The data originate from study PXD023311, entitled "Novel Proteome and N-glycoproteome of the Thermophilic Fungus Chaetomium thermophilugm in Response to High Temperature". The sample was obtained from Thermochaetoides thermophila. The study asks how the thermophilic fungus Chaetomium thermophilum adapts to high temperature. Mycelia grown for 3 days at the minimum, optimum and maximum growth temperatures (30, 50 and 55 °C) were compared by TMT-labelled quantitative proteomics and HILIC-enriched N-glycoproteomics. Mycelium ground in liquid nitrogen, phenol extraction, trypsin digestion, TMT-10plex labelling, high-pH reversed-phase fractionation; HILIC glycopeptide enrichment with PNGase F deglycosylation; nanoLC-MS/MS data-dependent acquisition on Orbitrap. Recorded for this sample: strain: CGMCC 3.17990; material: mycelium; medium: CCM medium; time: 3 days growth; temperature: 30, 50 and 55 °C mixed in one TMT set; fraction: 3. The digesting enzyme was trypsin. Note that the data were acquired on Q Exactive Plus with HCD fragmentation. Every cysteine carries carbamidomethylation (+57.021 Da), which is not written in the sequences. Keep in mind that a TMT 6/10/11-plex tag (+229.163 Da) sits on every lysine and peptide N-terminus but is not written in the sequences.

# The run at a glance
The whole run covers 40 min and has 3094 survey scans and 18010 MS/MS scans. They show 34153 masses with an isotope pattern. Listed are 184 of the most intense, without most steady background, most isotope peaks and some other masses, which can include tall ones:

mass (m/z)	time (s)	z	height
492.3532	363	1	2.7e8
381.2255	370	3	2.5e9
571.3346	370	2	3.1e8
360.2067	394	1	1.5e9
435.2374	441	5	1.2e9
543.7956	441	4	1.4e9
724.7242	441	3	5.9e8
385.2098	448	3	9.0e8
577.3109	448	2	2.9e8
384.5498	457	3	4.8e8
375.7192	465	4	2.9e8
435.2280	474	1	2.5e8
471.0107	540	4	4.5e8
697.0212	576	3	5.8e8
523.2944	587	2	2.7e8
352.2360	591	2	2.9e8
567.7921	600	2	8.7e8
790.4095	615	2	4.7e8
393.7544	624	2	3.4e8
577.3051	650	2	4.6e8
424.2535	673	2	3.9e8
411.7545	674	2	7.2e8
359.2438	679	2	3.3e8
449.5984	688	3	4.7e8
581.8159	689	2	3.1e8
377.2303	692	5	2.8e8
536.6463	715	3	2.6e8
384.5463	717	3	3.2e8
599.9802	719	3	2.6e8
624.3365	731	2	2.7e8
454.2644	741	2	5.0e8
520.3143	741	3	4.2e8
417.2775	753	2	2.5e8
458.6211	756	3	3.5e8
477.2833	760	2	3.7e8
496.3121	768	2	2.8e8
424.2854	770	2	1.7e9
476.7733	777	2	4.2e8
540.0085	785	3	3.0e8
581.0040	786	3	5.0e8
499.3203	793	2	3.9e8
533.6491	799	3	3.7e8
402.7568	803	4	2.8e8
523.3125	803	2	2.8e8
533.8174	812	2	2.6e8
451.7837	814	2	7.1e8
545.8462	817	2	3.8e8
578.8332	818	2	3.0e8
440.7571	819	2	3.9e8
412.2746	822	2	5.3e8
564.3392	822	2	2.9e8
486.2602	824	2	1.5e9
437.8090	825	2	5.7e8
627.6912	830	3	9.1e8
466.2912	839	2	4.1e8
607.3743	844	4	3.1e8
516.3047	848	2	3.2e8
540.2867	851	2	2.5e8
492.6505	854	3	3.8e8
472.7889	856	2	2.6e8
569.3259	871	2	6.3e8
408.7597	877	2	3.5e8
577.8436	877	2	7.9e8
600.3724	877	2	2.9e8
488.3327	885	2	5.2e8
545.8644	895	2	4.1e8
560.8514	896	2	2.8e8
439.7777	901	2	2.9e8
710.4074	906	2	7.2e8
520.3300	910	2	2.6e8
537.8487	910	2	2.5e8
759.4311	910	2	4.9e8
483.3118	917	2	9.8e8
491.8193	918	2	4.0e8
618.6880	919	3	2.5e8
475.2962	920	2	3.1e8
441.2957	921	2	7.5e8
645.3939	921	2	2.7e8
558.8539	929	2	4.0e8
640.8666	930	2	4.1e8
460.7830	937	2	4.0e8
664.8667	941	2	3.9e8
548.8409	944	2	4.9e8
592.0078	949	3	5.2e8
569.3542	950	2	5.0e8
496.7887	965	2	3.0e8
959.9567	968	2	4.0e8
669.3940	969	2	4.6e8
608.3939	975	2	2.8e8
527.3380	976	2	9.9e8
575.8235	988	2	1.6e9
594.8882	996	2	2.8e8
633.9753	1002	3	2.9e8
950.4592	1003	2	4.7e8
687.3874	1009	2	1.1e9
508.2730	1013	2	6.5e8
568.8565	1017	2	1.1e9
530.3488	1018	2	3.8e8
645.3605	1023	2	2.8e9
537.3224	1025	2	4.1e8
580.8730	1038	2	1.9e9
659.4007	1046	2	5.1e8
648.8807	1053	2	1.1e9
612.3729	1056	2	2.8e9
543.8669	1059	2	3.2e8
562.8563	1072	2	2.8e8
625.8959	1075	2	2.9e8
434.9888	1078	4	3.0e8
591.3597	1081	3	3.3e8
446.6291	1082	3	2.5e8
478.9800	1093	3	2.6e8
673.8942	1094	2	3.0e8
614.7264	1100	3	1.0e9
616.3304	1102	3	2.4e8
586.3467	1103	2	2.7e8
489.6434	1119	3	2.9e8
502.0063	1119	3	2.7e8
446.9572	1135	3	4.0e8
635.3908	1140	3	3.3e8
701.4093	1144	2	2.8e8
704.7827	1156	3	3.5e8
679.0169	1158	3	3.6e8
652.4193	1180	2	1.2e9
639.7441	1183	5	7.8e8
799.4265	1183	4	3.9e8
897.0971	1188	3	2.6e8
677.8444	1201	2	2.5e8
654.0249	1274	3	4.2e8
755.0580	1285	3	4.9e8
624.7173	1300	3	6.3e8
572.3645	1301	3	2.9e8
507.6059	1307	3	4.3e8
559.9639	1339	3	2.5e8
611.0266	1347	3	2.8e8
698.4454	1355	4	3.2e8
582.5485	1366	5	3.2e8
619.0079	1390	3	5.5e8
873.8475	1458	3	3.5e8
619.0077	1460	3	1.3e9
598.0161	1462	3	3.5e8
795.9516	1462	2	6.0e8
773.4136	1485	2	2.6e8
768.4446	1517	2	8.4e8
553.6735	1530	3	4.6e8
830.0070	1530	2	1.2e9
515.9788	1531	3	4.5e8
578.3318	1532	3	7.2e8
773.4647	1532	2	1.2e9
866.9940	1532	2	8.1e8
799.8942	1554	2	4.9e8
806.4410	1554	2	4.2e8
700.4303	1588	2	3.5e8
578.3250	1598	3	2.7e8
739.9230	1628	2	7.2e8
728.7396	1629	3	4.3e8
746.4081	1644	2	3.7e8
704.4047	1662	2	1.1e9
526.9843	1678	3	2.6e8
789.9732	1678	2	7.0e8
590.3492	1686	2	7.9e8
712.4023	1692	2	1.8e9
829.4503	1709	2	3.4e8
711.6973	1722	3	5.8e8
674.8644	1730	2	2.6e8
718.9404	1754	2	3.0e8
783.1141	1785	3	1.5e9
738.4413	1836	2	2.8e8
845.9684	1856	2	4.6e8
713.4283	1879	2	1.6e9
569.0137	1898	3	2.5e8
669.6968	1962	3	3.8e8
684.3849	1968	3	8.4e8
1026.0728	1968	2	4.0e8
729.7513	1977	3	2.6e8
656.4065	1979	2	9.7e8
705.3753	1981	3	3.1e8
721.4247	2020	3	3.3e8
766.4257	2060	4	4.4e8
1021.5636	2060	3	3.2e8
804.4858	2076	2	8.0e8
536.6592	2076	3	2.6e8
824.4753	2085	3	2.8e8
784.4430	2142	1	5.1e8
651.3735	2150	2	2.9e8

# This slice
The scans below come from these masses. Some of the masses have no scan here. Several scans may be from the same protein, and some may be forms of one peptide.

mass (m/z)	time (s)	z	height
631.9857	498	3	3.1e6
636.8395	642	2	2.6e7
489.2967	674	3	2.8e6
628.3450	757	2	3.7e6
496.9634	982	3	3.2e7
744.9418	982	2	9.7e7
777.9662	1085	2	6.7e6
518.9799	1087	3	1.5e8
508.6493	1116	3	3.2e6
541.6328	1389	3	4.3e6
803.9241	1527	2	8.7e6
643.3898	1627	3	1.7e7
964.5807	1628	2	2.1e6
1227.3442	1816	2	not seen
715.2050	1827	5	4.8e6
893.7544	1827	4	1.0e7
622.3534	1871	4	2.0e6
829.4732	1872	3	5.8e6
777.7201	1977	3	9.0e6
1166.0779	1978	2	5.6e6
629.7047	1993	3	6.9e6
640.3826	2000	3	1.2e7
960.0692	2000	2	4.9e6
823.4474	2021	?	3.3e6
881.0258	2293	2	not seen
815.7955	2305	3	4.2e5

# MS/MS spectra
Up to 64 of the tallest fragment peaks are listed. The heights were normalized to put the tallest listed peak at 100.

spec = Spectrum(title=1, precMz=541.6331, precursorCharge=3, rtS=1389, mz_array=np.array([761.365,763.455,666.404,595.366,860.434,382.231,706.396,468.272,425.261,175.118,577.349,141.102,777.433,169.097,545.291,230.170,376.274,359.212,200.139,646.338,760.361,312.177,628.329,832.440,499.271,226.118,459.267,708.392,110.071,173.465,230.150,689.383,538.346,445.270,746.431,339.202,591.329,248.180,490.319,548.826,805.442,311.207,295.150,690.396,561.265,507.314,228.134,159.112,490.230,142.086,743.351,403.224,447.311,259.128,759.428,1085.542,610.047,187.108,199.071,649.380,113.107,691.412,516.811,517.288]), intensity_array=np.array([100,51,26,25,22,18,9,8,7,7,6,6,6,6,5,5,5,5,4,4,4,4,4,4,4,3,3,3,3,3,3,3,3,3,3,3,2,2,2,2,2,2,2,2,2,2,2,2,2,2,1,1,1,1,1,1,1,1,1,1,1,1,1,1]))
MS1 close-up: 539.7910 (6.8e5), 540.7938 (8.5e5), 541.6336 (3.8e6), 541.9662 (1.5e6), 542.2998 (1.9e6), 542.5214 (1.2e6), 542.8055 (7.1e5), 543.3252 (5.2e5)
Ranked matches:
* EWTDVPAGIIHR [near certain, 99%]
Annotated peaks: imm(H) at 110.071 | int PA-CO at 141.102 | int PA at 169.097 | y(1) at 175.118 | int PAG at 226.118 | whole tag at 230.170 | y(2)-NH3 at 295.150 | y(2) at 312.177 | int PAGI at 339.202 | b(1) at 359.212 | y(7)++ at 382.231 | y(3) at 425.261 | y(4) at 538.346 | b(2) at 545.291 | y(5) at 595.366 | b(3)-H2O at 628.329 | b(3) at 646.338 | y(6)-NH3 at 649.380 | y(6) at 666.404 | b(4)-H2O at 743.351 | y(7)-NH3 at 746.431 | b(4) at 761.365 | y(7) at 763.455 | a(5) at 832.440 | b(5) at 860.434 | b(8) at 1085.542

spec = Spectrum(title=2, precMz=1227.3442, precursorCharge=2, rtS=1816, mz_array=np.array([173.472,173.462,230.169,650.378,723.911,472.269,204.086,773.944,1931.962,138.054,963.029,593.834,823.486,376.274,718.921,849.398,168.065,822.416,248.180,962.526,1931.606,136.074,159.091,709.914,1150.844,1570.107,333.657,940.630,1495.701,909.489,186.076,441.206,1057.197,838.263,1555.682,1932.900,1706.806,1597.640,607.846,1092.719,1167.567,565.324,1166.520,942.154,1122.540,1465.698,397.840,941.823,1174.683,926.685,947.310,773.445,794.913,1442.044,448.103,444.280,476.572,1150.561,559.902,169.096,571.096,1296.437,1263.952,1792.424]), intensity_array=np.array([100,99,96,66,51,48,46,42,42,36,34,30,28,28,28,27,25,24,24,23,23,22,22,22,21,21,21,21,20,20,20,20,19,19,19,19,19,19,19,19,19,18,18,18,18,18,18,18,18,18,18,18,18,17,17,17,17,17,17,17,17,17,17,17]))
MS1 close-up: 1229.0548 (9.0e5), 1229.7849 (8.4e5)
Ranked matches: unknown

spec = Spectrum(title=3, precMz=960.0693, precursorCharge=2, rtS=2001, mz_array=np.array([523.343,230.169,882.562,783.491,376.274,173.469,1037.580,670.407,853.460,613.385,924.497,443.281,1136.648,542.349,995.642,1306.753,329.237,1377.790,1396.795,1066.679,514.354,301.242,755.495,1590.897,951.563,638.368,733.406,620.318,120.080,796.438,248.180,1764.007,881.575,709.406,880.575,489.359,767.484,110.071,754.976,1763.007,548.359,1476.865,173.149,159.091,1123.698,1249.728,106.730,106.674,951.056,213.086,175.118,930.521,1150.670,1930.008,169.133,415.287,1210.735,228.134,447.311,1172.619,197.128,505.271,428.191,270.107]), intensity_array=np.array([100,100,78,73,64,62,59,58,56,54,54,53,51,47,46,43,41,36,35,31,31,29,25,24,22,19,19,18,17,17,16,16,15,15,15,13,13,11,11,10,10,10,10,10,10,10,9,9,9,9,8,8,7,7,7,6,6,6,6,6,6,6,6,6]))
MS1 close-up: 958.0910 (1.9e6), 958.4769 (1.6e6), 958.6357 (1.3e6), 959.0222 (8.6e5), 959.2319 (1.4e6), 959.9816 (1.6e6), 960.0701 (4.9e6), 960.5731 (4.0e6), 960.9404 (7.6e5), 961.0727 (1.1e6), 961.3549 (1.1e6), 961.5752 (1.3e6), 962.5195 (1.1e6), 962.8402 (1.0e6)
Ranked matches:
* VNVAGIVLAGSADFK [near certain, 99%]
Annotated peaks: imm(F) at 120.080 | int VAG at 228.134 | whole tag at 230.169 | a(1) at 301.242 | b(1) at 329.237 | y(1) at 376.274 | a(2) at 415.287 | b(2) at 443.281 | a(3) at 514.354 | y(2) at 523.343 | b(3) at 542.349 | b(4) at 613.385 | y(3) at 638.368 | b(5) at 670.407 | y(4) at 709.406 | a(6) at 755.495 | b(6) at 783.491 | y(5) at 796.438 | y(6) at 853.460 | b(7) at 882.562 | y(7) at 924.497 | parent-H2O++ at 951.056 | parent-NH3++ at 951.563 | b(8) at 995.642 | y(8) at 1037.580 | b(9) at 1066.679 | b(10) at 1123.698 | y(9) at 1136.648 | b(11) at 1210.735 | y(10) at 1249.728 | y(11) at 1306.753 | y(12) at 1377.790 | b(13) at 1396.795 | y(13) at 1476.865 | y(14) at 1590.897

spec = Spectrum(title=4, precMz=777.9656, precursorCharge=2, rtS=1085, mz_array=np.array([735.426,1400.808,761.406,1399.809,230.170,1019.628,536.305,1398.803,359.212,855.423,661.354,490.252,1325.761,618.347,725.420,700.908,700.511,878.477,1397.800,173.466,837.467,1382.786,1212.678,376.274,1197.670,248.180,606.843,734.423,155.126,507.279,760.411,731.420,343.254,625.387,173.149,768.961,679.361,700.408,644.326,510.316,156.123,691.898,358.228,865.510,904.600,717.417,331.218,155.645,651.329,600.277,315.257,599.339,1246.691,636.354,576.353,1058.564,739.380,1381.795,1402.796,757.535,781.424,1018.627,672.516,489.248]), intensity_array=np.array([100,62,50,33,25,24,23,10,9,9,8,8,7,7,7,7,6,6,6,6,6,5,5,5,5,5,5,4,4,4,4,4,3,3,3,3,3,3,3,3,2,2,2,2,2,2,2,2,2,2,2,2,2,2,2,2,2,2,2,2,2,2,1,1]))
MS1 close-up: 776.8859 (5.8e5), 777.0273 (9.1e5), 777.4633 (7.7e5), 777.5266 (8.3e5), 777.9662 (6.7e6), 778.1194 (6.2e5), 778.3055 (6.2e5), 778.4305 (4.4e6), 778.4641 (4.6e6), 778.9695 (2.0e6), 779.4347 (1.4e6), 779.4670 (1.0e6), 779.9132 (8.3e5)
Ranked matches:
* LKGFDCK [near certain, 99%]
Annotated peaks: whole tag at 230.170 | a(1) at 315.257 | b(1) at 343.254 | y(1) at 376.274 | b(5)++ at 510.316 | y(2) at 536.305 | y(6)++ at 606.843 | y(3) at 651.329 | a(2) at 672.516 | b(2) at 700.511 | b(3) at 757.535 | parent-H2O++ at 768.961 | y(5) at 855.423 | b(4) at 904.600 | b(5) at 1019.628 | y(6) at 1212.678

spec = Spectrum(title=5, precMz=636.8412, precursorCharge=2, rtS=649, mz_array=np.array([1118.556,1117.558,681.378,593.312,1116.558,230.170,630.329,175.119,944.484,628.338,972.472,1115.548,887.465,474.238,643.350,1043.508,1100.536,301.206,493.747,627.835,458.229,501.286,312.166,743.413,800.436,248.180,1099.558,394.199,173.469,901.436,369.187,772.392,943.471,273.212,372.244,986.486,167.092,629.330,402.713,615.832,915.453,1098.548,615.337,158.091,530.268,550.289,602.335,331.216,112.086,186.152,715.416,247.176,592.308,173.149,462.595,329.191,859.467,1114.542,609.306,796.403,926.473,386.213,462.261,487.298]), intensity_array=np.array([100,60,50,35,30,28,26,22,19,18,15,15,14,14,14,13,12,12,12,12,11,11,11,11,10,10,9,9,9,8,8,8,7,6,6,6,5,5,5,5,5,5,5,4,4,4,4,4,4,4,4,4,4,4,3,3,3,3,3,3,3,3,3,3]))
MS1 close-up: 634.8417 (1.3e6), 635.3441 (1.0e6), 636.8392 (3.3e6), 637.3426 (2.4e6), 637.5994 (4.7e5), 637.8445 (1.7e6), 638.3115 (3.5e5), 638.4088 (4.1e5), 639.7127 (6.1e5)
Ranked matches:
* AAEEIGSGPGR [near certain, 99%]
Annotated peaks: imm(R-NH3) at 112.086 | y(1)-NH3 at 158.091 | y(1) at 175.119 | whole tag at 230.170 | a(1) at 273.212 | b(1) at 301.206 | y(3)-NH3 at 312.166 | y(3) at 329.191 | y(4)-NH3 at 369.187 | b(2) at 372.244 | y(4) at 386.213 | b(3) at 501.286 | y(6) at 530.268 | a(4) at 602.335 | parent-H2O++ at 627.835 | b(4) at 630.329 | y(7) at 643.350 | a(5) at 715.416 | b(5) at 743.413 | y(8) at 772.392 | b(6) at 800.436 | a(7) at 859.467 | b(7) at 887.465 | y(9) at 901.436 | b(8)-H2O at 926.473 | b(8) at 944.484 | y(10) at 972.472

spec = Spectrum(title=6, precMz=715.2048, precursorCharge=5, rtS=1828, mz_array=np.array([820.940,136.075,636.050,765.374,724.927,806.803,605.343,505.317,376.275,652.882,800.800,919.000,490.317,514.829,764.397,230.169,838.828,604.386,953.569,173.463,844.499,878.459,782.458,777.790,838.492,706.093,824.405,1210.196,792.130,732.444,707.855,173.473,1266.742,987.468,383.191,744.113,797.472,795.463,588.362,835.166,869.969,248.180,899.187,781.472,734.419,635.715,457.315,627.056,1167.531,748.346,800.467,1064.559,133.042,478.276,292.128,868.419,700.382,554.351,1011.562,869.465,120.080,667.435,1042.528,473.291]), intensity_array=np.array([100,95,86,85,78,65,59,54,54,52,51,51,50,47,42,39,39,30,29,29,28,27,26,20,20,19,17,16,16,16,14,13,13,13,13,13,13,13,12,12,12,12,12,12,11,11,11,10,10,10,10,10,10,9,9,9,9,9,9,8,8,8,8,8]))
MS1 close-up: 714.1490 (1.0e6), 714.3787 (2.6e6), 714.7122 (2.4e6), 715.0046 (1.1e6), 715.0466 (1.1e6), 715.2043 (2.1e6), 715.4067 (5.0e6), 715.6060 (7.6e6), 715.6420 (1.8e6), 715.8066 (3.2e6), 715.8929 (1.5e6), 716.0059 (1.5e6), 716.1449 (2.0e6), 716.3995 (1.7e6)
Ranked matches:
* KVNIDFEPFKPINTSLYLCDNK [near certain, 99%]
Annotated peaks: imm(F) at 120.080 | imm(C(cam)) at 133.042 | imm(Y) at 136.075 | whole tag at 230.169 | y(1) at 376.275 | y(4)++ at 383.191 | b(4)++ at 457.315 | y(2)-NH3 at 473.291 | y(2) at 490.317 | b(5)++ at 514.829 | b(6)++ at 588.362 | y(3) at 605.343 | b(10)+++ at 636.050 | b(7)++ at 652.882 | b(12)+++ at 706.093 | b(13)+++ at 744.113 | y(4)-NH3 at 748.346 | y(4) at 765.374 | b(14)+++ at 777.790 | b(15)+++ at 806.803 | b(16)+++ at 844.499 | y(5) at 878.459 | b(10)++ at 953.569

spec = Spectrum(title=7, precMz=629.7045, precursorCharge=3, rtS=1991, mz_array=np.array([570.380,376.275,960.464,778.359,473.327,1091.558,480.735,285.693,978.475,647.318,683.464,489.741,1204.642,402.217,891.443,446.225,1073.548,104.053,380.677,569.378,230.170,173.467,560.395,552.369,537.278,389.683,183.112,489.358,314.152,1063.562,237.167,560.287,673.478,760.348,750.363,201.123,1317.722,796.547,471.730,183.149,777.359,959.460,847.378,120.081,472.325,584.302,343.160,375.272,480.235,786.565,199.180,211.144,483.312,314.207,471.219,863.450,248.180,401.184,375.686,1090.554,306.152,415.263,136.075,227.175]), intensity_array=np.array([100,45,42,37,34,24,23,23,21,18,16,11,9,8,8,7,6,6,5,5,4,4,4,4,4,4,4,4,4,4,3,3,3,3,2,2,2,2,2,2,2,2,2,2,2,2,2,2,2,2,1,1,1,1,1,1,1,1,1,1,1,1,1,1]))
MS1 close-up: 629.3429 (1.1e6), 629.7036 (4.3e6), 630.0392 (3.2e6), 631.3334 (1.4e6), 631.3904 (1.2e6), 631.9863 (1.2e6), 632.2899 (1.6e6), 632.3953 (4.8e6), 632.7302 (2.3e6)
Ranked matches:
* GN(deam)GTSMISLIIPPK [near certain, 98%]
Annotated peaks: imm(M) at 104.053 | int IS-H2O at 183.112 | int IP-CO at 183.149 | int LI-CO at 199.180 | int IS at 201.123 | int IP at 211.144 | int LI at 227.175 | whole tag at 230.170 | y(2)++ at 237.167 | y(3)++ at 285.693 | int ISL at 314.207 | y(1) at 376.275 | b(2) at 402.217 | y(2) at 473.327 | y(3)-H2O at 552.369 | b(4) at 560.287 | y(3) at 570.380 | b(5) at 647.318 | y(4) at 683.464 | a(6) at 750.363 | b(6)-H2O at 760.348 | b(6) at 778.359 | y(5) at 796.547 | a(7) at 863.450 | b(7) at 891.443 | b(8)-H2O at 960.464 | b(8) at 978.475 | a(9) at 1063.562 | b(9)-H2O at 1073.548 | b(9) at 1091.558 | b(10) at 1204.642 | b(11) at 1317.722

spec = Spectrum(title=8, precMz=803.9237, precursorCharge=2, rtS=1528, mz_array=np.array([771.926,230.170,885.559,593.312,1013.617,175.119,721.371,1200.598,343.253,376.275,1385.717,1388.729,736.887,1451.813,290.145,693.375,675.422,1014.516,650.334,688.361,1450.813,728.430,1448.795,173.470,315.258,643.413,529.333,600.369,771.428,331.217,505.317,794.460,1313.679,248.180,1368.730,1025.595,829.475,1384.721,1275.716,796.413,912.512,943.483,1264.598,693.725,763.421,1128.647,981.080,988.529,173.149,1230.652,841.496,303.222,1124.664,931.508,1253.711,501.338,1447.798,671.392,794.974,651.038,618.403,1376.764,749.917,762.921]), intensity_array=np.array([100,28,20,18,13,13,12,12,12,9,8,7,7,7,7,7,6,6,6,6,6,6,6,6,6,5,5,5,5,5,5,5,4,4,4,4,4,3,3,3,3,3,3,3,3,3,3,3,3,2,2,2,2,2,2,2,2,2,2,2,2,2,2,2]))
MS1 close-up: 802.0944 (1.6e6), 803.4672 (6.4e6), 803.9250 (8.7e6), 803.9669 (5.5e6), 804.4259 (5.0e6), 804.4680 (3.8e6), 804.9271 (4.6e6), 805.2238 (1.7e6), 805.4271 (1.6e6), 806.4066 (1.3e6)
Ranked matches:
* LWAQTM(ox)LVEDR [very likely, 90%]
Annotated peaks: y(1) at 175.119 | whole tag at 230.170 | y(2) at 290.145 | a(1) at 315.258 | b(1) at 343.253 | a(2) at 501.338 | b(2) at 529.333 | b(3) at 600.369 | b(4) at 728.430 | parent-CH4SO++ at 771.926 | b(5) at 829.475 | b(6)-CH4SO at 912.512 | y(8)-CH4SO at 943.483 | y(9)-CH4SO at 1014.516 | b(7)-CH4SO at 1025.595 | b(8)-CH4SO at 1124.664 | y(10)-CH4SO at 1200.598 | b(9)-CH4SO at 1253.711 | y(10) at 1264.598 | b(10)-CH4SO at 1368.730
Probable co-eluting peptide: TFDGAPLGLEK, charge 2, m/z 803.47; its peaks: y(1) at 376.275 | y(2) at 505.317 | b(3) at 593.312 | y(3) at 618.403 | b(4) at 650.334 | y(4) at 675.422 | b(5) at 721.371 | y(6) at 885.559 | b(7) at 931.508 | b(8) at 988.529 | y(8) at 1013.617 | y(9) at 1128.647 | b(10) at 1230.652 | y(10) at 1275.716

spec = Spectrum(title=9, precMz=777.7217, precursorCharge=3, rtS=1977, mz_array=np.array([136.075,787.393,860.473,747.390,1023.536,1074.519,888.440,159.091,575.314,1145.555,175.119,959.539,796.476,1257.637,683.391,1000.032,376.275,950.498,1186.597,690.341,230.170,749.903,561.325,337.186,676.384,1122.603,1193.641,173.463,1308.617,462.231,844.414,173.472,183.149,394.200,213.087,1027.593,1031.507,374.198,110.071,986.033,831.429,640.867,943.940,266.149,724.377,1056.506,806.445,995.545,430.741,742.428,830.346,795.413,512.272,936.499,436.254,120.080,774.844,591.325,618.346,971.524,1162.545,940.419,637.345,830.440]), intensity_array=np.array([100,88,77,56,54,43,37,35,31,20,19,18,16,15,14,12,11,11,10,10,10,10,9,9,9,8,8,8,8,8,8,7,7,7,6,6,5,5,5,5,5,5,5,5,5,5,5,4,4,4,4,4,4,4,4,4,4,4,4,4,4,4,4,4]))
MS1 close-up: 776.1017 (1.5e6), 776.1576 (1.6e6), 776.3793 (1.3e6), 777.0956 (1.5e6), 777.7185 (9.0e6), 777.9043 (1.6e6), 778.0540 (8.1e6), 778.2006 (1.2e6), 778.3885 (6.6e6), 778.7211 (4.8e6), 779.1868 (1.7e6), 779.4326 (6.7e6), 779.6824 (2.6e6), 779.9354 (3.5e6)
Ranked matches:
* M(ox)LAGELYYAWTPDLTADR [near certain, 99%]
Annotated peaks: imm(Y) at 136.075 | imm(W) at 159.091 | y(1) at 175.119 | int PD at 213.087 | whole tag at 230.170 | y(7)++ at 394.200 | y(4) at 462.231 | b(3) at 561.325 | y(5) at 575.314 | b(4) at 618.346 | b(5)-CH4SO at 683.391 | y(6) at 690.341 | b(5) at 747.390 | y(7) at 787.393 | b(6)-CH4SO at 796.476 | b(6) at 860.473 | y(8) at 888.440 | b(7)-CH4SO at 959.539 | a(7) at 995.545 | b(7) at 1023.536 | y(9)-H2O at 1056.506 | y(9) at 1074.519 | b(8)-CH4SO at 1122.603 | y(10) at 1145.555 | b(8) at 1186.597 | b(9)-CH4SO at 1193.641 | b(9) at 1257.637 | y(11) at 1308.617

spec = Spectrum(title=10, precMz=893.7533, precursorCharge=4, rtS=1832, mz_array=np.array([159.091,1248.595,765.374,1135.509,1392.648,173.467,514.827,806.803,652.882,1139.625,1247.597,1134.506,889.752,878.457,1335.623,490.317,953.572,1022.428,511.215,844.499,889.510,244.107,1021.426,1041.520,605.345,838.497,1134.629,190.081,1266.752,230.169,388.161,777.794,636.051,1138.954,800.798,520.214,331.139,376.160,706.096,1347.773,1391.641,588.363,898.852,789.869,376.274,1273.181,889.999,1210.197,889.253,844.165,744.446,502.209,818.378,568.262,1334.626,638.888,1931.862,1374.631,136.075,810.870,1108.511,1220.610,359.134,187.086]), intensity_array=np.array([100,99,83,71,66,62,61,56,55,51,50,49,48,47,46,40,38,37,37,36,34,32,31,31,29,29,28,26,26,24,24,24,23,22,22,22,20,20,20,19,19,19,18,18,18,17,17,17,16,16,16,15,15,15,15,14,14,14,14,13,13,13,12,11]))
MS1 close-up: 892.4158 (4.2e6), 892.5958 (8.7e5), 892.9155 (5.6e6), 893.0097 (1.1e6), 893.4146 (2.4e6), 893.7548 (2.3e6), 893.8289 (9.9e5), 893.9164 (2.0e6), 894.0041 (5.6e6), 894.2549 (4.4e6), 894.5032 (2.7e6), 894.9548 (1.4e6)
Same neutral mass as scan 6, at another charge and at about the same time. Shared peaks include that scan's b(14)+++, b(15)+++, b(16)+++, y(1), y(2), y(3), y(4) and y(5).
Ranked matches:
* KVNIDFEPFKPINTSLYLCDNK [near certain, 99%]
Annotated peaks: imm(Y) at 136.075 | whole tag at 230.169 | y(1) at 376.274 | y(2) at 490.317 | b(5)++ at 514.827 | b(6)++ at 588.363 | y(3) at 605.345 | b(10)+++ at 636.051 | b(7)++ at 652.882 | b(12)+++ at 706.096 | y(4) at 765.374 | b(14)+++ at 777.794 | b(15)+++ at 806.803 | b(16)+++ at 844.499 | y(5) at 878.457 | parent-H2O++++ at 889.253 | parent-H2O++++ iso1 at 889.510 | b(17)+++ at 898.852 | b(10)++ at 953.572 | y(6) at 1041.520 | y(15)++ at 1134.629 | b(17)++ at 1347.773

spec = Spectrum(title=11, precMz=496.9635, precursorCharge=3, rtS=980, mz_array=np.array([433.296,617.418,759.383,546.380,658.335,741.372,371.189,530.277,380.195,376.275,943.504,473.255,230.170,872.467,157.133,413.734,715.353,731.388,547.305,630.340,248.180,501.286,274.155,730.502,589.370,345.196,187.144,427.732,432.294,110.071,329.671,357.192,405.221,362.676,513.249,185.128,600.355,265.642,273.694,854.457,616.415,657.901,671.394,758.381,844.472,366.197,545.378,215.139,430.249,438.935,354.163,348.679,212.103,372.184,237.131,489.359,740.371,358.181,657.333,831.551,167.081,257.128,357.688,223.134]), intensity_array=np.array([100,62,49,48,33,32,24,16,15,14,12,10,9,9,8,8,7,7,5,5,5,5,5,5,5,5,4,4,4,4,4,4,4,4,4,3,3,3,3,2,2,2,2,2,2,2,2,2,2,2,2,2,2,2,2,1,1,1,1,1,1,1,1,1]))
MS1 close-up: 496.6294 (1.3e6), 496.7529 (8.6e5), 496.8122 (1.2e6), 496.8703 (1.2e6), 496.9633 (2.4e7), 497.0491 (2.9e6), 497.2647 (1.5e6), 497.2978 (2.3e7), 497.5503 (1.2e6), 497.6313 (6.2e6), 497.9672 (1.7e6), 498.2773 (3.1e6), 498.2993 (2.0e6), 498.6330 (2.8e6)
Ranked matches:
* DQGQTIAIGK [near certain, 99%]
Annotated peaks: int IA-CO at 157.133 | int IA at 185.128 | int TI-CO at 187.144 | int TI at 215.139 | whole tag at 230.170 | y(3)++ at 273.694 | b(1) at 345.196 | y(1) at 376.275 | y(2) at 433.296 | b(2) at 473.255 | b(3)-NH3 at 513.249 | b(3) at 530.277 | y(3) at 546.380 | y(4) at 617.418 | a(4) at 630.340 | b(4) at 658.335 | y(5) at 730.502 | a(5) at 731.388 | b(5)-H2O at 741.372 | b(5) at 759.383 | y(6) at 831.551 | a(6) at 844.472 | b(6)-H2O at 854.457 | b(6) at 872.467 | b(7) at 943.504

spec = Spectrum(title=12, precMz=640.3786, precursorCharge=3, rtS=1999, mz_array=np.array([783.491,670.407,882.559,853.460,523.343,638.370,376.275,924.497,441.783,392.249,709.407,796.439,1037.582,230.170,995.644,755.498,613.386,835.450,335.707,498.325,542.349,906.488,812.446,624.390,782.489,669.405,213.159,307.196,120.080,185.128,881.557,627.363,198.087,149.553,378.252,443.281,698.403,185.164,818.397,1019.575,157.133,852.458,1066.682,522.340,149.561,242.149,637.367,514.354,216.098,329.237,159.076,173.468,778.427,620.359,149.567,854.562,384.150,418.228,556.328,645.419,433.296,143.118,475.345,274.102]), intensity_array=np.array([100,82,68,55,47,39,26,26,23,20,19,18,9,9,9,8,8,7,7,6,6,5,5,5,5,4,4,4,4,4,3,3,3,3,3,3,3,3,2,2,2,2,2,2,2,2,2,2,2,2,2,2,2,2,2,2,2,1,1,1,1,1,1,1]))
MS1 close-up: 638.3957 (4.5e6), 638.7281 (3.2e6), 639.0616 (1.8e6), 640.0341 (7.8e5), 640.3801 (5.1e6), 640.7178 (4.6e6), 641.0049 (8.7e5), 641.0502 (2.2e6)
Same neutral mass as scan 3, in a different charge state and at about the same time. The peaks in common include scan 3's y(1), y(2), y(3), y(4), y(5), y(6), y(7) and y(8).
Ranked matches:
* VNVAGIVLAGSADFK [very likely, 90%]
Annotated peaks: imm(F) at 120.080 | int LA-CO at 157.133 | int SA at 159.076 | int LA at 185.128 | int IV-CO at 185.164 | int AGS-H2O at 198.087 | int IV at 213.159 | int AGS at 216.098 | whole tag at 230.170 | int AGI at 242.149 | int SAD at 274.102 | b(1) at 329.237 | y(1) at 376.275 | y(6)-H2O++ at 418.228 | b(2) at 443.281 | a(3) at 514.354 | y(2) at 523.343 | b(3) at 542.349 | b(4) at 613.386 | y(3)-H2O at 620.359 | y(3) at 638.370 | b(5) at 670.407 | y(4) at 709.407 | a(6) at 755.498 | y(5)-H2O at 778.427 | b(6) at 783.491 | y(5) at 796.439 | y(6)-H2O at 835.450 | y(6) at 853.460 | a(7) at 854.562 | b(7) at 882.559 | y(7)-H2O at 906.488 | y(7) at 924.497 | b(8) at 995.644 | y(8)-H2O at 1019.575 | y(8) at 1037.582 | b(9) at 1066.682

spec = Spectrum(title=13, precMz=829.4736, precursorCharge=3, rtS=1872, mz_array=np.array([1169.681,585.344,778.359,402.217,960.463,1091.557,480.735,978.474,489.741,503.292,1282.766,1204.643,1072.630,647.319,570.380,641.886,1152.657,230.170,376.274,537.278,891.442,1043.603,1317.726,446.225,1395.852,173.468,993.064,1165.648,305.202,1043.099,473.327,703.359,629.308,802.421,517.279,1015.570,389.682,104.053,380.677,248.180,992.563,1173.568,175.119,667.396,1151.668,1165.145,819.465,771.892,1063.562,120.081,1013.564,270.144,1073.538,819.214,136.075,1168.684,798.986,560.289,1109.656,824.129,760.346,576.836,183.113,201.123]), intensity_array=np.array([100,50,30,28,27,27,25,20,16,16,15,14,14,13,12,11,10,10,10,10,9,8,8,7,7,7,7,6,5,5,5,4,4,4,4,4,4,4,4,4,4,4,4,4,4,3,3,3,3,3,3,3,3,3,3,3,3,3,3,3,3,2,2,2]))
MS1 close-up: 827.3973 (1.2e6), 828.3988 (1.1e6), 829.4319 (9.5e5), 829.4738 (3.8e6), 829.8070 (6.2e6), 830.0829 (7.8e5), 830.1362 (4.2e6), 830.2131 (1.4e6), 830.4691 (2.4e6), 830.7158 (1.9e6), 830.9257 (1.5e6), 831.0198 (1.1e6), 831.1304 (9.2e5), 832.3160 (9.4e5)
Compared with scan 7, the neutral mass is about 599.31 Da heavier. Shared peaks include scan 7's b(4), b(5), b(6), b(7), b(8), b(9), b(10) and b(11). Moved by the same mass, divided by the ion's charge: scan 7's y(2) to 1072.630 (y(7) here), y(3) to 1169.681 (y(8) here), y(3)++ to 585.344 (y(8)++ here), y(4) to 1282.766 (y(9) here), y(5) to 1395.852 (y(10) here).
Ranked matches:
* GN(deam)GTSMISLIIPPKDQISR [near certain, 98%]
Annotated peaks: imm(M) at 104.053 | y(1) at 175.119 | int IS-H2O at 183.113 | int IS at 201.123 | whole tag at 230.170 | b(2) at 402.217 | y(4) at 503.292 | b(4) at 560.289 | y(8)-NH3++ at 576.836 | y(8)++ at 585.344 | b(5)-H2O at 629.308 | y(9)++ at 641.886 | b(5) at 647.319 | int PPKD at 667.396 | b(6)-H2O at 760.346 | b(6) at 778.359 | b(7) at 891.442 | b(8)-H2O at 960.463 | b(8) at 978.474 | b(15)++ at 992.563 | b(15)++ iso1 at 993.064 | y(17)++ at 1043.099 | y(17)++ iso1 at 1043.603 | a(9) at 1063.562 | y(7) at 1072.630 | b(9)-H2O at 1073.538 | b(9) at 1091.557 | y(8)-H2O at 1151.668 | y(8)-NH3 at 1152.657 | y(8) at 1169.681 | b(10) at 1204.643 | y(9) at 1282.766 | b(11) at 1317.726 | y(10) at 1395.852

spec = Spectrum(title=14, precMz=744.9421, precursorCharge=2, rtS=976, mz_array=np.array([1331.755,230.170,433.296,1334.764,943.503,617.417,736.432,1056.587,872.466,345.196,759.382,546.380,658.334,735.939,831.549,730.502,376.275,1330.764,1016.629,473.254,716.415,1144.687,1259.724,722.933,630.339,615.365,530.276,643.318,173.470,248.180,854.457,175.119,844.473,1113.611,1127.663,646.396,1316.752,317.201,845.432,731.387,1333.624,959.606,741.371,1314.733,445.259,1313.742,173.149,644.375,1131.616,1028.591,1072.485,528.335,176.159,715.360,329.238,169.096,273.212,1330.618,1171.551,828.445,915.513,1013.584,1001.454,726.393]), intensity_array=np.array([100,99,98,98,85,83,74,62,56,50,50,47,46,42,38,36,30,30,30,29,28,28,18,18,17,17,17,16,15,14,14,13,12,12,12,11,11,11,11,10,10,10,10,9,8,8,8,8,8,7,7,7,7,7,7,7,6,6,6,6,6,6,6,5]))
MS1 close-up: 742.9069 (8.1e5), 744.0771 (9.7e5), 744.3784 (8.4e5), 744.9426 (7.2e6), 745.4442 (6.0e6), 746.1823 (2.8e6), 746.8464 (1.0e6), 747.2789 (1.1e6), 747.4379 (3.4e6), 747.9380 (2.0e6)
The same neutral mass as scan 11, at another charge and at about the same time. Recurring here: scan 11's b(6), b(7), y(1), y(2), y(3), y(4), y(5) and y(6).
Ranked matches:
* DQGQTIAIGK [near certain, 99%]
Annotated peaks: whole tag at 230.170 | a(1) at 317.201 | b(1) at 345.196 | y(1) at 376.275 | y(2) at 433.296 | a(2) at 445.259 | b(2) at 473.254 | b(3) at 530.276 | y(3) at 546.380 | y(4) at 617.417 | a(4) at 630.339 | b(4) at 658.334 | y(5) at 730.502 | a(5) at 731.387 | parent-H2O++ at 735.939 | parent-NH3++ at 736.432 | b(5)-H2O at 741.371 | b(5) at 759.382 | y(6) at 831.549 | a(6) at 844.473 | b(6)-H2O at 854.457 | b(6) at 872.466 | a(7) at 915.513 | b(7) at 943.503 | y(7) at 959.606 | y(8) at 1016.629 | a(8) at 1028.591 | b(8) at 1056.587 | b(9) at 1113.611 | y(9)-NH3 at 1127.663 | y(9) at 1144.687

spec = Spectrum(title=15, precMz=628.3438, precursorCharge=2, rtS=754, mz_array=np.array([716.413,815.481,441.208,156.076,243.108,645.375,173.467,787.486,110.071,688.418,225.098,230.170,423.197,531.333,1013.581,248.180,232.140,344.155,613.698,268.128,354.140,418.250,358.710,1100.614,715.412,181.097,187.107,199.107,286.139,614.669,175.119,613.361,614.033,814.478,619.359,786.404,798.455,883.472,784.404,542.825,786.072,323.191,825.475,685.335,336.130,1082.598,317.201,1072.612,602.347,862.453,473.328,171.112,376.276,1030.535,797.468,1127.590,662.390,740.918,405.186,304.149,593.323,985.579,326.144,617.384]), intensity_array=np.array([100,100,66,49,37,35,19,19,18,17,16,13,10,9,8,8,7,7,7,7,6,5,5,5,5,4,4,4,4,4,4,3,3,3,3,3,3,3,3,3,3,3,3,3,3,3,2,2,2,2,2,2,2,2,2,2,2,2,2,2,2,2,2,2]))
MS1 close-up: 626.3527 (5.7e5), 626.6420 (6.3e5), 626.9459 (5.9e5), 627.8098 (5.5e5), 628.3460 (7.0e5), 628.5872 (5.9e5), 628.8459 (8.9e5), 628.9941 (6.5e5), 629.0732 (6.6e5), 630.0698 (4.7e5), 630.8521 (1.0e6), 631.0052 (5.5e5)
Ranked matches:
* STLNAVPTSH [near certain, 99%]
Annotated peaks: imm(H) at 110.071 | y(1) at 156.076 | int AV at 171.112 | int PT-H2O at 181.097 | int PT at 199.107 | y(2)-H2O at 225.098 | whole tag at 230.170 | y(2) at 243.108 | int PTS-H2O at 268.128 | int PTS at 286.139 | b(1) at 317.201 | y(3)-H2O at 326.144 | y(3) at 344.155 | b(2) at 418.250 | y(4)-H2O at 423.197 | y(4) at 441.208 | b(3) at 531.333 | a(4) at 617.384 | b(4) at 645.375 | a(5) at 688.418 | b(5) at 716.413 | a(6) at 787.486 | b(6)-H2O at 797.468 | b(6)-NH3 at 798.455 | b(6) at 815.481 | b(8) at 1013.581 | a(9) at 1072.612 | b(9)-H2O at 1082.598 | b(9) at 1100.614

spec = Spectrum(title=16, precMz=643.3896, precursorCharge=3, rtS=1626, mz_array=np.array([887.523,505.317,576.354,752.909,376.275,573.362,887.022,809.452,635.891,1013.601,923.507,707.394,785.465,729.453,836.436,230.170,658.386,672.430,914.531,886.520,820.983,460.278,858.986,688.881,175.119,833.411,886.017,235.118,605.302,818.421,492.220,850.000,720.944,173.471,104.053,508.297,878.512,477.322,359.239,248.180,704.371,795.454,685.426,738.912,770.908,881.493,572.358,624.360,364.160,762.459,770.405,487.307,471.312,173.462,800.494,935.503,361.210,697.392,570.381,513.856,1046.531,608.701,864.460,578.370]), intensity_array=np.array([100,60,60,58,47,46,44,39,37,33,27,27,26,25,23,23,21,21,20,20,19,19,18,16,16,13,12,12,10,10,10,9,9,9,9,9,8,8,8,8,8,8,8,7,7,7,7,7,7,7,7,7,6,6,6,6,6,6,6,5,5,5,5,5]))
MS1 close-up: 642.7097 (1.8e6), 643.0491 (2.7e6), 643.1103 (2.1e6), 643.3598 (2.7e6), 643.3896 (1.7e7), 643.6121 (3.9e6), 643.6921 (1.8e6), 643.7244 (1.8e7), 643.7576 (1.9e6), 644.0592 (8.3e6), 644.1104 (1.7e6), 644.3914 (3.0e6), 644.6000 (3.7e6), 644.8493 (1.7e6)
Ranked matches:
* GAIVVKEDVAEALR [very likely, 90%]
Annotated peaks: y(1) at 175.119 | whole tag at 230.170 | y(3) at 359.239 | b(3) at 471.312 | b(6)++ at 513.856 | b(4) at 570.381 | b(8)++ at 635.891 | y(6) at 658.386 | b(9)++ at 685.426 | b(10)++ at 720.944 | b(11)++ at 785.465 | b(12)++ at 820.983

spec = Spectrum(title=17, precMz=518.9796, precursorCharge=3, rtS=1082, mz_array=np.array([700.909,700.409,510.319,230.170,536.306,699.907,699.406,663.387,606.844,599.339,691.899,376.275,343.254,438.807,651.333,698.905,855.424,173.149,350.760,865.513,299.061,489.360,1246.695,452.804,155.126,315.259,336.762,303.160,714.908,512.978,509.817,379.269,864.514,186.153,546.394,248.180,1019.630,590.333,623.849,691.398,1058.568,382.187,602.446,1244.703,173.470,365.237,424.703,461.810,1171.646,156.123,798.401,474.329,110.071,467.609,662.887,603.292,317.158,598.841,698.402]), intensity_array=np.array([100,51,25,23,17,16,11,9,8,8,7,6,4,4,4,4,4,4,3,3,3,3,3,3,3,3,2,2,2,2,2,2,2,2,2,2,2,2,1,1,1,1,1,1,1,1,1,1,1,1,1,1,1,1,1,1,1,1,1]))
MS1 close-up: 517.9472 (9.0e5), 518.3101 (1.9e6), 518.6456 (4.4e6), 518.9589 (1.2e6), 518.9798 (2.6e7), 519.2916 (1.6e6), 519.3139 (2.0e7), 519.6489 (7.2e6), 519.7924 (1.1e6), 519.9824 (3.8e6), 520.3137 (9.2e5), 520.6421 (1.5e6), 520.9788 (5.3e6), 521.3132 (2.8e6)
The same neutral mass as scan 4, at another charge and at about the same time. Shared peaks include scan 4's b(1), b(5), b(5)++, y(1), y(2), y(3), y(5) and y(6)++.
Ranked matches:
* LKGFDCK [near certain, 99%]
Annotated peaks: whole tag at 230.170 | a(1) at 315.259 | b(1) at 343.254 | b(2)++ at 350.760 | y(1) at 376.275 | b(3)++ at 379.269 | b(4)++ at 452.804 | b(5)++ at 510.319 | parent-H2O+++ at 512.978 | y(2) at 536.306 | b(6)++ at 590.333 | y(6)++ at 606.844 | y(3) at 651.333 | y(4) at 798.401 | y(5) at 855.424 | b(5) at 1019.630

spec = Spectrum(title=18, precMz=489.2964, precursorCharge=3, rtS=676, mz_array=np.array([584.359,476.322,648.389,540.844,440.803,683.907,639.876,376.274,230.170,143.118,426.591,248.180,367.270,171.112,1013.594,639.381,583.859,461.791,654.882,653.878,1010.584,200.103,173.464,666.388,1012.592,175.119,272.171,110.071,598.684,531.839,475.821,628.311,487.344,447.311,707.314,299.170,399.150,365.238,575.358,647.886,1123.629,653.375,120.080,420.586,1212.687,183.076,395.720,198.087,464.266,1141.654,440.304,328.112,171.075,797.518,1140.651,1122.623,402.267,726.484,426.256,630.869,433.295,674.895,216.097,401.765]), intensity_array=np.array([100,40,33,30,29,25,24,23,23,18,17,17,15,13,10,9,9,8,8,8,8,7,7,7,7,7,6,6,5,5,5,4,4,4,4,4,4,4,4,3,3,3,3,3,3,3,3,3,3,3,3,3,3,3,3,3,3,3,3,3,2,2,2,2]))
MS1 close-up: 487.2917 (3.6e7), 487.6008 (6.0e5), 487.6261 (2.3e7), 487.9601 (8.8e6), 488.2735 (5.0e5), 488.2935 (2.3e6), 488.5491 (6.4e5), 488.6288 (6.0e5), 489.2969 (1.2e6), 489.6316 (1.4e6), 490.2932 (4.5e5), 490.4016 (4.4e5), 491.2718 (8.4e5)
Ranked matches: no reliable match

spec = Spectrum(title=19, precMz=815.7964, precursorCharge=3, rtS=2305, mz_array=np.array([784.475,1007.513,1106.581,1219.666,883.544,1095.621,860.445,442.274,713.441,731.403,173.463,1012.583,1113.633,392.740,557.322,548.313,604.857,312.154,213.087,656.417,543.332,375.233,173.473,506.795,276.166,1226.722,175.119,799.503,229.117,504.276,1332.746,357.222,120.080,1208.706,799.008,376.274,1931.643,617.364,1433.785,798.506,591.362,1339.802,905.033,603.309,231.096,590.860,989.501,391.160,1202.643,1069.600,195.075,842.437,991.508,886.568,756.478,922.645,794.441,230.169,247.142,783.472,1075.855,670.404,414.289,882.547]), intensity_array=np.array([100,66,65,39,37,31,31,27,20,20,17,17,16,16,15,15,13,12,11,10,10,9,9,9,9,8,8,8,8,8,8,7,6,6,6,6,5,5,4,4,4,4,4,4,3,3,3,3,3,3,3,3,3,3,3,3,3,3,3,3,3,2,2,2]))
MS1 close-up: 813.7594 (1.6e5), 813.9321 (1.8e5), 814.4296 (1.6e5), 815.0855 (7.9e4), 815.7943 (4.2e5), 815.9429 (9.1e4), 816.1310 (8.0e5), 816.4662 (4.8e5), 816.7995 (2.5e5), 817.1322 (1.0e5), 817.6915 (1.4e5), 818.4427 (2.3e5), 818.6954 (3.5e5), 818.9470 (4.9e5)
Ranked matches:
* ALELGAVETLIVFENLEVTR [near certain, 99%]
Annotated peaks: imm(F) at 120.080 | y(1) at 175.119 | int ET-H2O at 213.087 | int VE at 229.117 | whole tag at 230.169 | int ET at 231.096 | int VF at 247.142 | y(2) at 276.166 | y(3)-H2O at 357.222 | y(3) at 375.233 | int FEN at 391.160 | b(2) at 414.289 | y(4) at 504.276 | b(3) at 543.332 | y(5) at 617.364 | b(4) at 656.417 | b(5) at 713.441 | y(6) at 731.403 | a(6) at 756.478 | b(6) at 784.475 | y(7)-H2O at 842.437 | y(7) at 860.445 | b(7) at 883.544 | y(8)-H2O at 989.501 | y(8) at 1007.513 | b(8) at 1012.583 | b(9)-H2O at 1095.621 | y(9) at 1106.581 | b(9) at 1113.633 | y(10)-NH3 at 1202.643 | b(10)-H2O at 1208.706 | y(10) at 1219.666 | b(10) at 1226.722 | y(11) at 1332.746 | b(11) at 1339.802 | y(12) at 1433.785

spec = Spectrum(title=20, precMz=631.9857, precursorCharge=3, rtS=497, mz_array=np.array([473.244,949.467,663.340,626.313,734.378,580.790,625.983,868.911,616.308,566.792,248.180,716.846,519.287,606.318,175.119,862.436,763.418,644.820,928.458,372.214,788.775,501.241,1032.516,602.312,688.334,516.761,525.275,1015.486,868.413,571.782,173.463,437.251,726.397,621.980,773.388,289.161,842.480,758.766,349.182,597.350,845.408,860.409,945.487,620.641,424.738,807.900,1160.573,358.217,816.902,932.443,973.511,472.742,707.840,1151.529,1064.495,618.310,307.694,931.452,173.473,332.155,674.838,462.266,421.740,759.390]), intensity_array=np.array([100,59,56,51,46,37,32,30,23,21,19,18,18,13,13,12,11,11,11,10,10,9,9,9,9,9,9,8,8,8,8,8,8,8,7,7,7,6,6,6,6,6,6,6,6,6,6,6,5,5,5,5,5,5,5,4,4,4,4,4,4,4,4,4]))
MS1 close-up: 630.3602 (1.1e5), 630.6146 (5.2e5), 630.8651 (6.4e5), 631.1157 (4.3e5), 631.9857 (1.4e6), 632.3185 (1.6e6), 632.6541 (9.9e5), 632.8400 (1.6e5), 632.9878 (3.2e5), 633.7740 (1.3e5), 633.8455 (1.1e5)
Ranked matches:
* VREESDSQAGSGLSSR [near certain, 99%]
Annotated peaks: y(1) at 175.119 | b(3)++ at 307.694 | y(3)-NH3 at 332.155 | y(3) at 349.182 | b(4)++ at 372.214 | y(4) at 462.266 | b(6)++ at 473.244 | b(7)++ at 516.761 | y(5) at 519.287 | b(8)-H2O++ at 571.782 | b(8)++ at 580.790 | b(3)-NH3 at 597.350 | y(6) at 606.318 | b(9)++ at 616.308 | parent-H2O+++ at 625.983 | parent-NH3+++ at 626.313 | b(10)++ at 644.820 | y(7) at 663.340 | b(11)++ at 688.334 | b(12)-H2O++ at 707.840 | b(12)++ at 716.846 | b(4)-NH3 at 726.397 | y(8) at 734.378 | b(13)++ at 773.388 | b(14)-H2O++ at 807.900 | b(14)++ at 816.902 | y(9)-NH3 at 845.408 | y(9) at 862.436 | b(6)-NH3 at 928.458 | y(10)-H2O at 931.452 | y(10)-NH3 at 932.443 | b(6) at 945.487 | y(10) at 949.467 | b(7)-NH3 at 1015.486 | b(7) at 1032.516 | y(11) at 1064.495 | y(12) at 1151.529 | b(8) at 1160.573

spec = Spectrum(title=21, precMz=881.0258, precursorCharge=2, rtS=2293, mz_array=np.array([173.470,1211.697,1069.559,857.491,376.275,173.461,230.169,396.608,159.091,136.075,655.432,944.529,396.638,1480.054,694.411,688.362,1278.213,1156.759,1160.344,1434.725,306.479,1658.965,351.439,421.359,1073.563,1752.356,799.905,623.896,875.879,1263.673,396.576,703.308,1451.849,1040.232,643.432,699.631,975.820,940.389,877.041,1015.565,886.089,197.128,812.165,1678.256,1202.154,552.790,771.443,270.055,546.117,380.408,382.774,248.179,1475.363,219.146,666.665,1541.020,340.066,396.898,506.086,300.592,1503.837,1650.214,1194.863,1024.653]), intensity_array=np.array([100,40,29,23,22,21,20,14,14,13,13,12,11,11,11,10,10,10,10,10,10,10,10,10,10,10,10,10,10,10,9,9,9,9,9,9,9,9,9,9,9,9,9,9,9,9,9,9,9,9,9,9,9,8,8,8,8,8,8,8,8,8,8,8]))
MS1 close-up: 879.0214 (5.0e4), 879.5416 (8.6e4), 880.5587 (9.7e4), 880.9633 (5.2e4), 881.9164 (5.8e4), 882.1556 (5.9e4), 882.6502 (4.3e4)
Ranked matches: no confident match

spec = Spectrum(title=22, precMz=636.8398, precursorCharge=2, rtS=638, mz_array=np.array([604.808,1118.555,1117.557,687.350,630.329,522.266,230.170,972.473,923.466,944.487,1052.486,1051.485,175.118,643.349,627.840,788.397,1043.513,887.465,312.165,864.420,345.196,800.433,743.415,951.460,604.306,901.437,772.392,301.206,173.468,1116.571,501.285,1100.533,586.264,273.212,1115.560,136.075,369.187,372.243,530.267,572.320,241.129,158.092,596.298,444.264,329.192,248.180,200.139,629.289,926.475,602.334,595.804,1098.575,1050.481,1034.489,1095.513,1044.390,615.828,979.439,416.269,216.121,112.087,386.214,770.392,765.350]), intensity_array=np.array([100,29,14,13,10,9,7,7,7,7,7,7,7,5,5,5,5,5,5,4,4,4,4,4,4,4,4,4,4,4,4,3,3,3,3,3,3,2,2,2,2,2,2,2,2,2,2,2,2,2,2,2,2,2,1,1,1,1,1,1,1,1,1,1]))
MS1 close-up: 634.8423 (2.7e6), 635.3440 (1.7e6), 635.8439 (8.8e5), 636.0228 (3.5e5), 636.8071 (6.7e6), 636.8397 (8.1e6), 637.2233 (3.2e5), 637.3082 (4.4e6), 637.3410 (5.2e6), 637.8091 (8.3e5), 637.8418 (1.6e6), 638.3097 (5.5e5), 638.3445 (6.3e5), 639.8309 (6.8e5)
Same precursor as scan 5 and at about the same time. Recurring here: scan 5's y(1), y(3), y(4), y(6), y(7), y(8), y(9) and y(10).
Ranked matches:
* AAEEIGSGPGR [near certain, 99%]
Annotated peaks: imm(R-NH3) at 112.087 | y(1)-NH3 at 158.092 | y(1) at 175.118 | whole tag at 230.170 | a(1) at 273.212 | b(1) at 301.206 | y(3)-NH3 at 312.165 | y(3) at 329.192 | y(4)-NH3 at 369.187 | b(2) at 372.243 | y(4) at 386.214 | b(3) at 501.285 | y(6) at 530.267 | a(4) at 602.334 | parent-H2O++ at 627.840 | b(4) at 630.329 | y(7) at 643.349 | b(5) at 743.415 | y(8) at 772.392 | b(6) at 800.433 | b(7) at 887.465 | y(9) at 901.437 | b(8)-H2O at 926.475 | b(8) at 944.487 | y(10) at 972.473
Probable co-eluting peptide: DVQDTYM(ox)R, charge 2, m/z 636.81; its peaks: b(2) at 444.264 | b(3) at 572.320 | y(4) at 586.264 | b(4) at 687.350 | b(5) at 788.397 | b(6) at 951.460

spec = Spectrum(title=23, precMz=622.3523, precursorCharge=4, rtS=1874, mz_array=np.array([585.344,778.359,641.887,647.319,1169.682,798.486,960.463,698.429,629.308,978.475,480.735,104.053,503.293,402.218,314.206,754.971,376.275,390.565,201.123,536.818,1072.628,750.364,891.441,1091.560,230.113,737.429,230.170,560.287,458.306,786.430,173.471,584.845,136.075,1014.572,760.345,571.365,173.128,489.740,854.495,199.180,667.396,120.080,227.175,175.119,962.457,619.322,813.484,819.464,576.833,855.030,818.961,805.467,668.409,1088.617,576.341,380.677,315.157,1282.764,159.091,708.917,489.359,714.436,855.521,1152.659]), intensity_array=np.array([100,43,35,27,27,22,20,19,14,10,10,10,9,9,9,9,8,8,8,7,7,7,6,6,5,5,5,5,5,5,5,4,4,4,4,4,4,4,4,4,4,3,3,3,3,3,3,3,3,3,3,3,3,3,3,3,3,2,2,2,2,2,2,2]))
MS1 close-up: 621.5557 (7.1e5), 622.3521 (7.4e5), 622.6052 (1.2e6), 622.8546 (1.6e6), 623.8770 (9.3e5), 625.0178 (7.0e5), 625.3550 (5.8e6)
The same neutral mass as scan 13, in a different charge state and at about the same time. The peaks in common include that scan's b(9), y(1), y(4), y(7), y(8), y(8)++, y(9) and y(9)++.
Ranked matches:
* GN(deam)GTSMISLIIPPKDQISR [near certain, 98%]
Annotated peaks: imm(M) at 104.053 | int IS-CO at 173.128 | y(1) at 175.119 | int LI-CO at 199.180 | int IS at 201.123 | int LI at 227.175 | whole tag at 230.170 | int ISL at 314.206 | y(8)+++ at 390.565 | b(2) at 402.218 | y(4) at 503.293 | y(7)++ at 536.818 | b(4) at 560.287 | y(8)-H2O++ at 576.341 | y(8)-NH3++ at 576.833 | y(8)++ at 585.344 | a(5) at 619.322 | b(5)-H2O at 629.308 | y(9)++ at 641.887 | b(5) at 647.319 | int PPKD at 667.396 | y(10)++ at 698.429 | int KDQI at 714.436 | a(6) at 750.364 | y(11)++ at 754.971 | b(6)-H2O at 760.345 | b(6) at 778.359 | y(12)++ at 798.486 | y(13)++ at 855.030 | b(7) at 891.441 | b(8)-H2O at 960.463 | b(8) at 978.475 | y(7) at 1072.628 | b(9) at 1091.560 | y(8)-NH3 at 1152.659 | y(8) at 1169.682 | y(9) at 1282.764

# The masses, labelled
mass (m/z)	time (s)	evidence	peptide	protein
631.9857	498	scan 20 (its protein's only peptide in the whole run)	VREESDSQAGSGLSSR	SGF29 C-terminal domain-containing protein (G0S9Z9) (rests on one peptide)
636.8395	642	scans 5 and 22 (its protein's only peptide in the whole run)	AAEEIGSGPGR	Uncharacterized protein (G0SHX9) (rests on one peptide)
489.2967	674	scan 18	unknown	-
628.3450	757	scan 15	STLNAVPTSH	Protein transport protein SEC24 (G0SB06)
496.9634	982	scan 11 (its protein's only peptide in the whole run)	DQGQTIAIGK	Elongation factor 1-alpha (G0SAK6) (rests on one peptide)
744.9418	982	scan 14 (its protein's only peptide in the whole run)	DQGQTIAIGK	Elongation factor 1-alpha (G0SAK6) (rests on one peptide)
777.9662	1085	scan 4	LKGFDCK	FDH
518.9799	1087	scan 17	LKGFDCK	FDH
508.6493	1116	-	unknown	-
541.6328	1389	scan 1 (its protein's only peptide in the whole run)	EWTDVPAGIIHR	Amidohydrolase 3 domain-containing protein (G0SC11) (rests on one peptide)
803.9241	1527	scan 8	LWAQTM(ox)LVEDR	Protein transport protein SEC24 (G0SB06)
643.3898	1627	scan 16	GAIVVKEDVAEALR	FDH
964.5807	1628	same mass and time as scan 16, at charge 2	GAIVVKEDVAEALR	FDH
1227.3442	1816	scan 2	unknown	-
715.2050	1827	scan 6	KVNIDFEPFKPINTSLYLCDNK	Eukaryotic peptide chain release factor subunit 1-like protein (G0S4P5)
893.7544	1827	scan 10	KVNIDFEPFKPINTSLYLCDNK	Eukaryotic peptide chain release factor subunit 1-like protein (G0S4P5)
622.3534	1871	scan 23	GN(deam)GTSMISLIIPPKDQISR	Eukaryotic peptide chain release factor subunit 1-like protein (G0S4P5)
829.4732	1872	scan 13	GN(deam)GTSMISLIIPPKDQISR	Eukaryotic peptide chain release factor subunit 1-like protein (G0S4P5)
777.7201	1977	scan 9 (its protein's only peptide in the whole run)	M(ox)LAGELYYAWTPDLTADR	Acetyltransferase-like protein (G0SB91) (rests on one peptide)
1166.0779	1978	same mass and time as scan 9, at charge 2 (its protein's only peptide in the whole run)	M(ox)LAGELYYAWTPDLTADR	Acetyltransferase-like protein (G0SB91) (rests on one peptide)
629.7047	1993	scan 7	GN(deam)GTSMISLIIPPK	Eukaryotic peptide chain release factor subunit 1-like protein (G0S4P5)
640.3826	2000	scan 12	VNVAGIVLAGSADFK	Eukaryotic peptide chain release factor subunit 1-like protein (G0S4P5)
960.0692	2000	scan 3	VNVAGIVLAGSADFK	Eukaryotic peptide chain release factor subunit 1-like protein (G0S4P5)
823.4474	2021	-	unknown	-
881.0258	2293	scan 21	unknown	-
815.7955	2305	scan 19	ALELGAVETLIVFENLEVTR	Eukaryotic peptide chain release factor subunit 1-like protein (G0S4P5)

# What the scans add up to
- Scans 3, 6, 7, 10, 12, 13, 19 and 23: 5 peptides of Eukaryotic peptide chain release factor subunit 1-like protein (CTHT_0023060, G0S4P5, Chaetomium thermophilum). These scans cover residues 30-48, 110-131, 220-234 and 312-331 of its 434 residues.
- Scans 4, 16 and 17: 2 peptides of Formate dehydrogenase (FDH, G0SGU4, Chaetomium thermophilum). These scans cover residues 184-190 and 260-273 of its 370 residues.
- Scans 8 and 15: 2 peptides of Protein transport protein SEC24 (CTHT_0048450, G0SB06, Chaetomium thermophilum). These scans cover residues 216-225 and 912-922 of its 942 residues.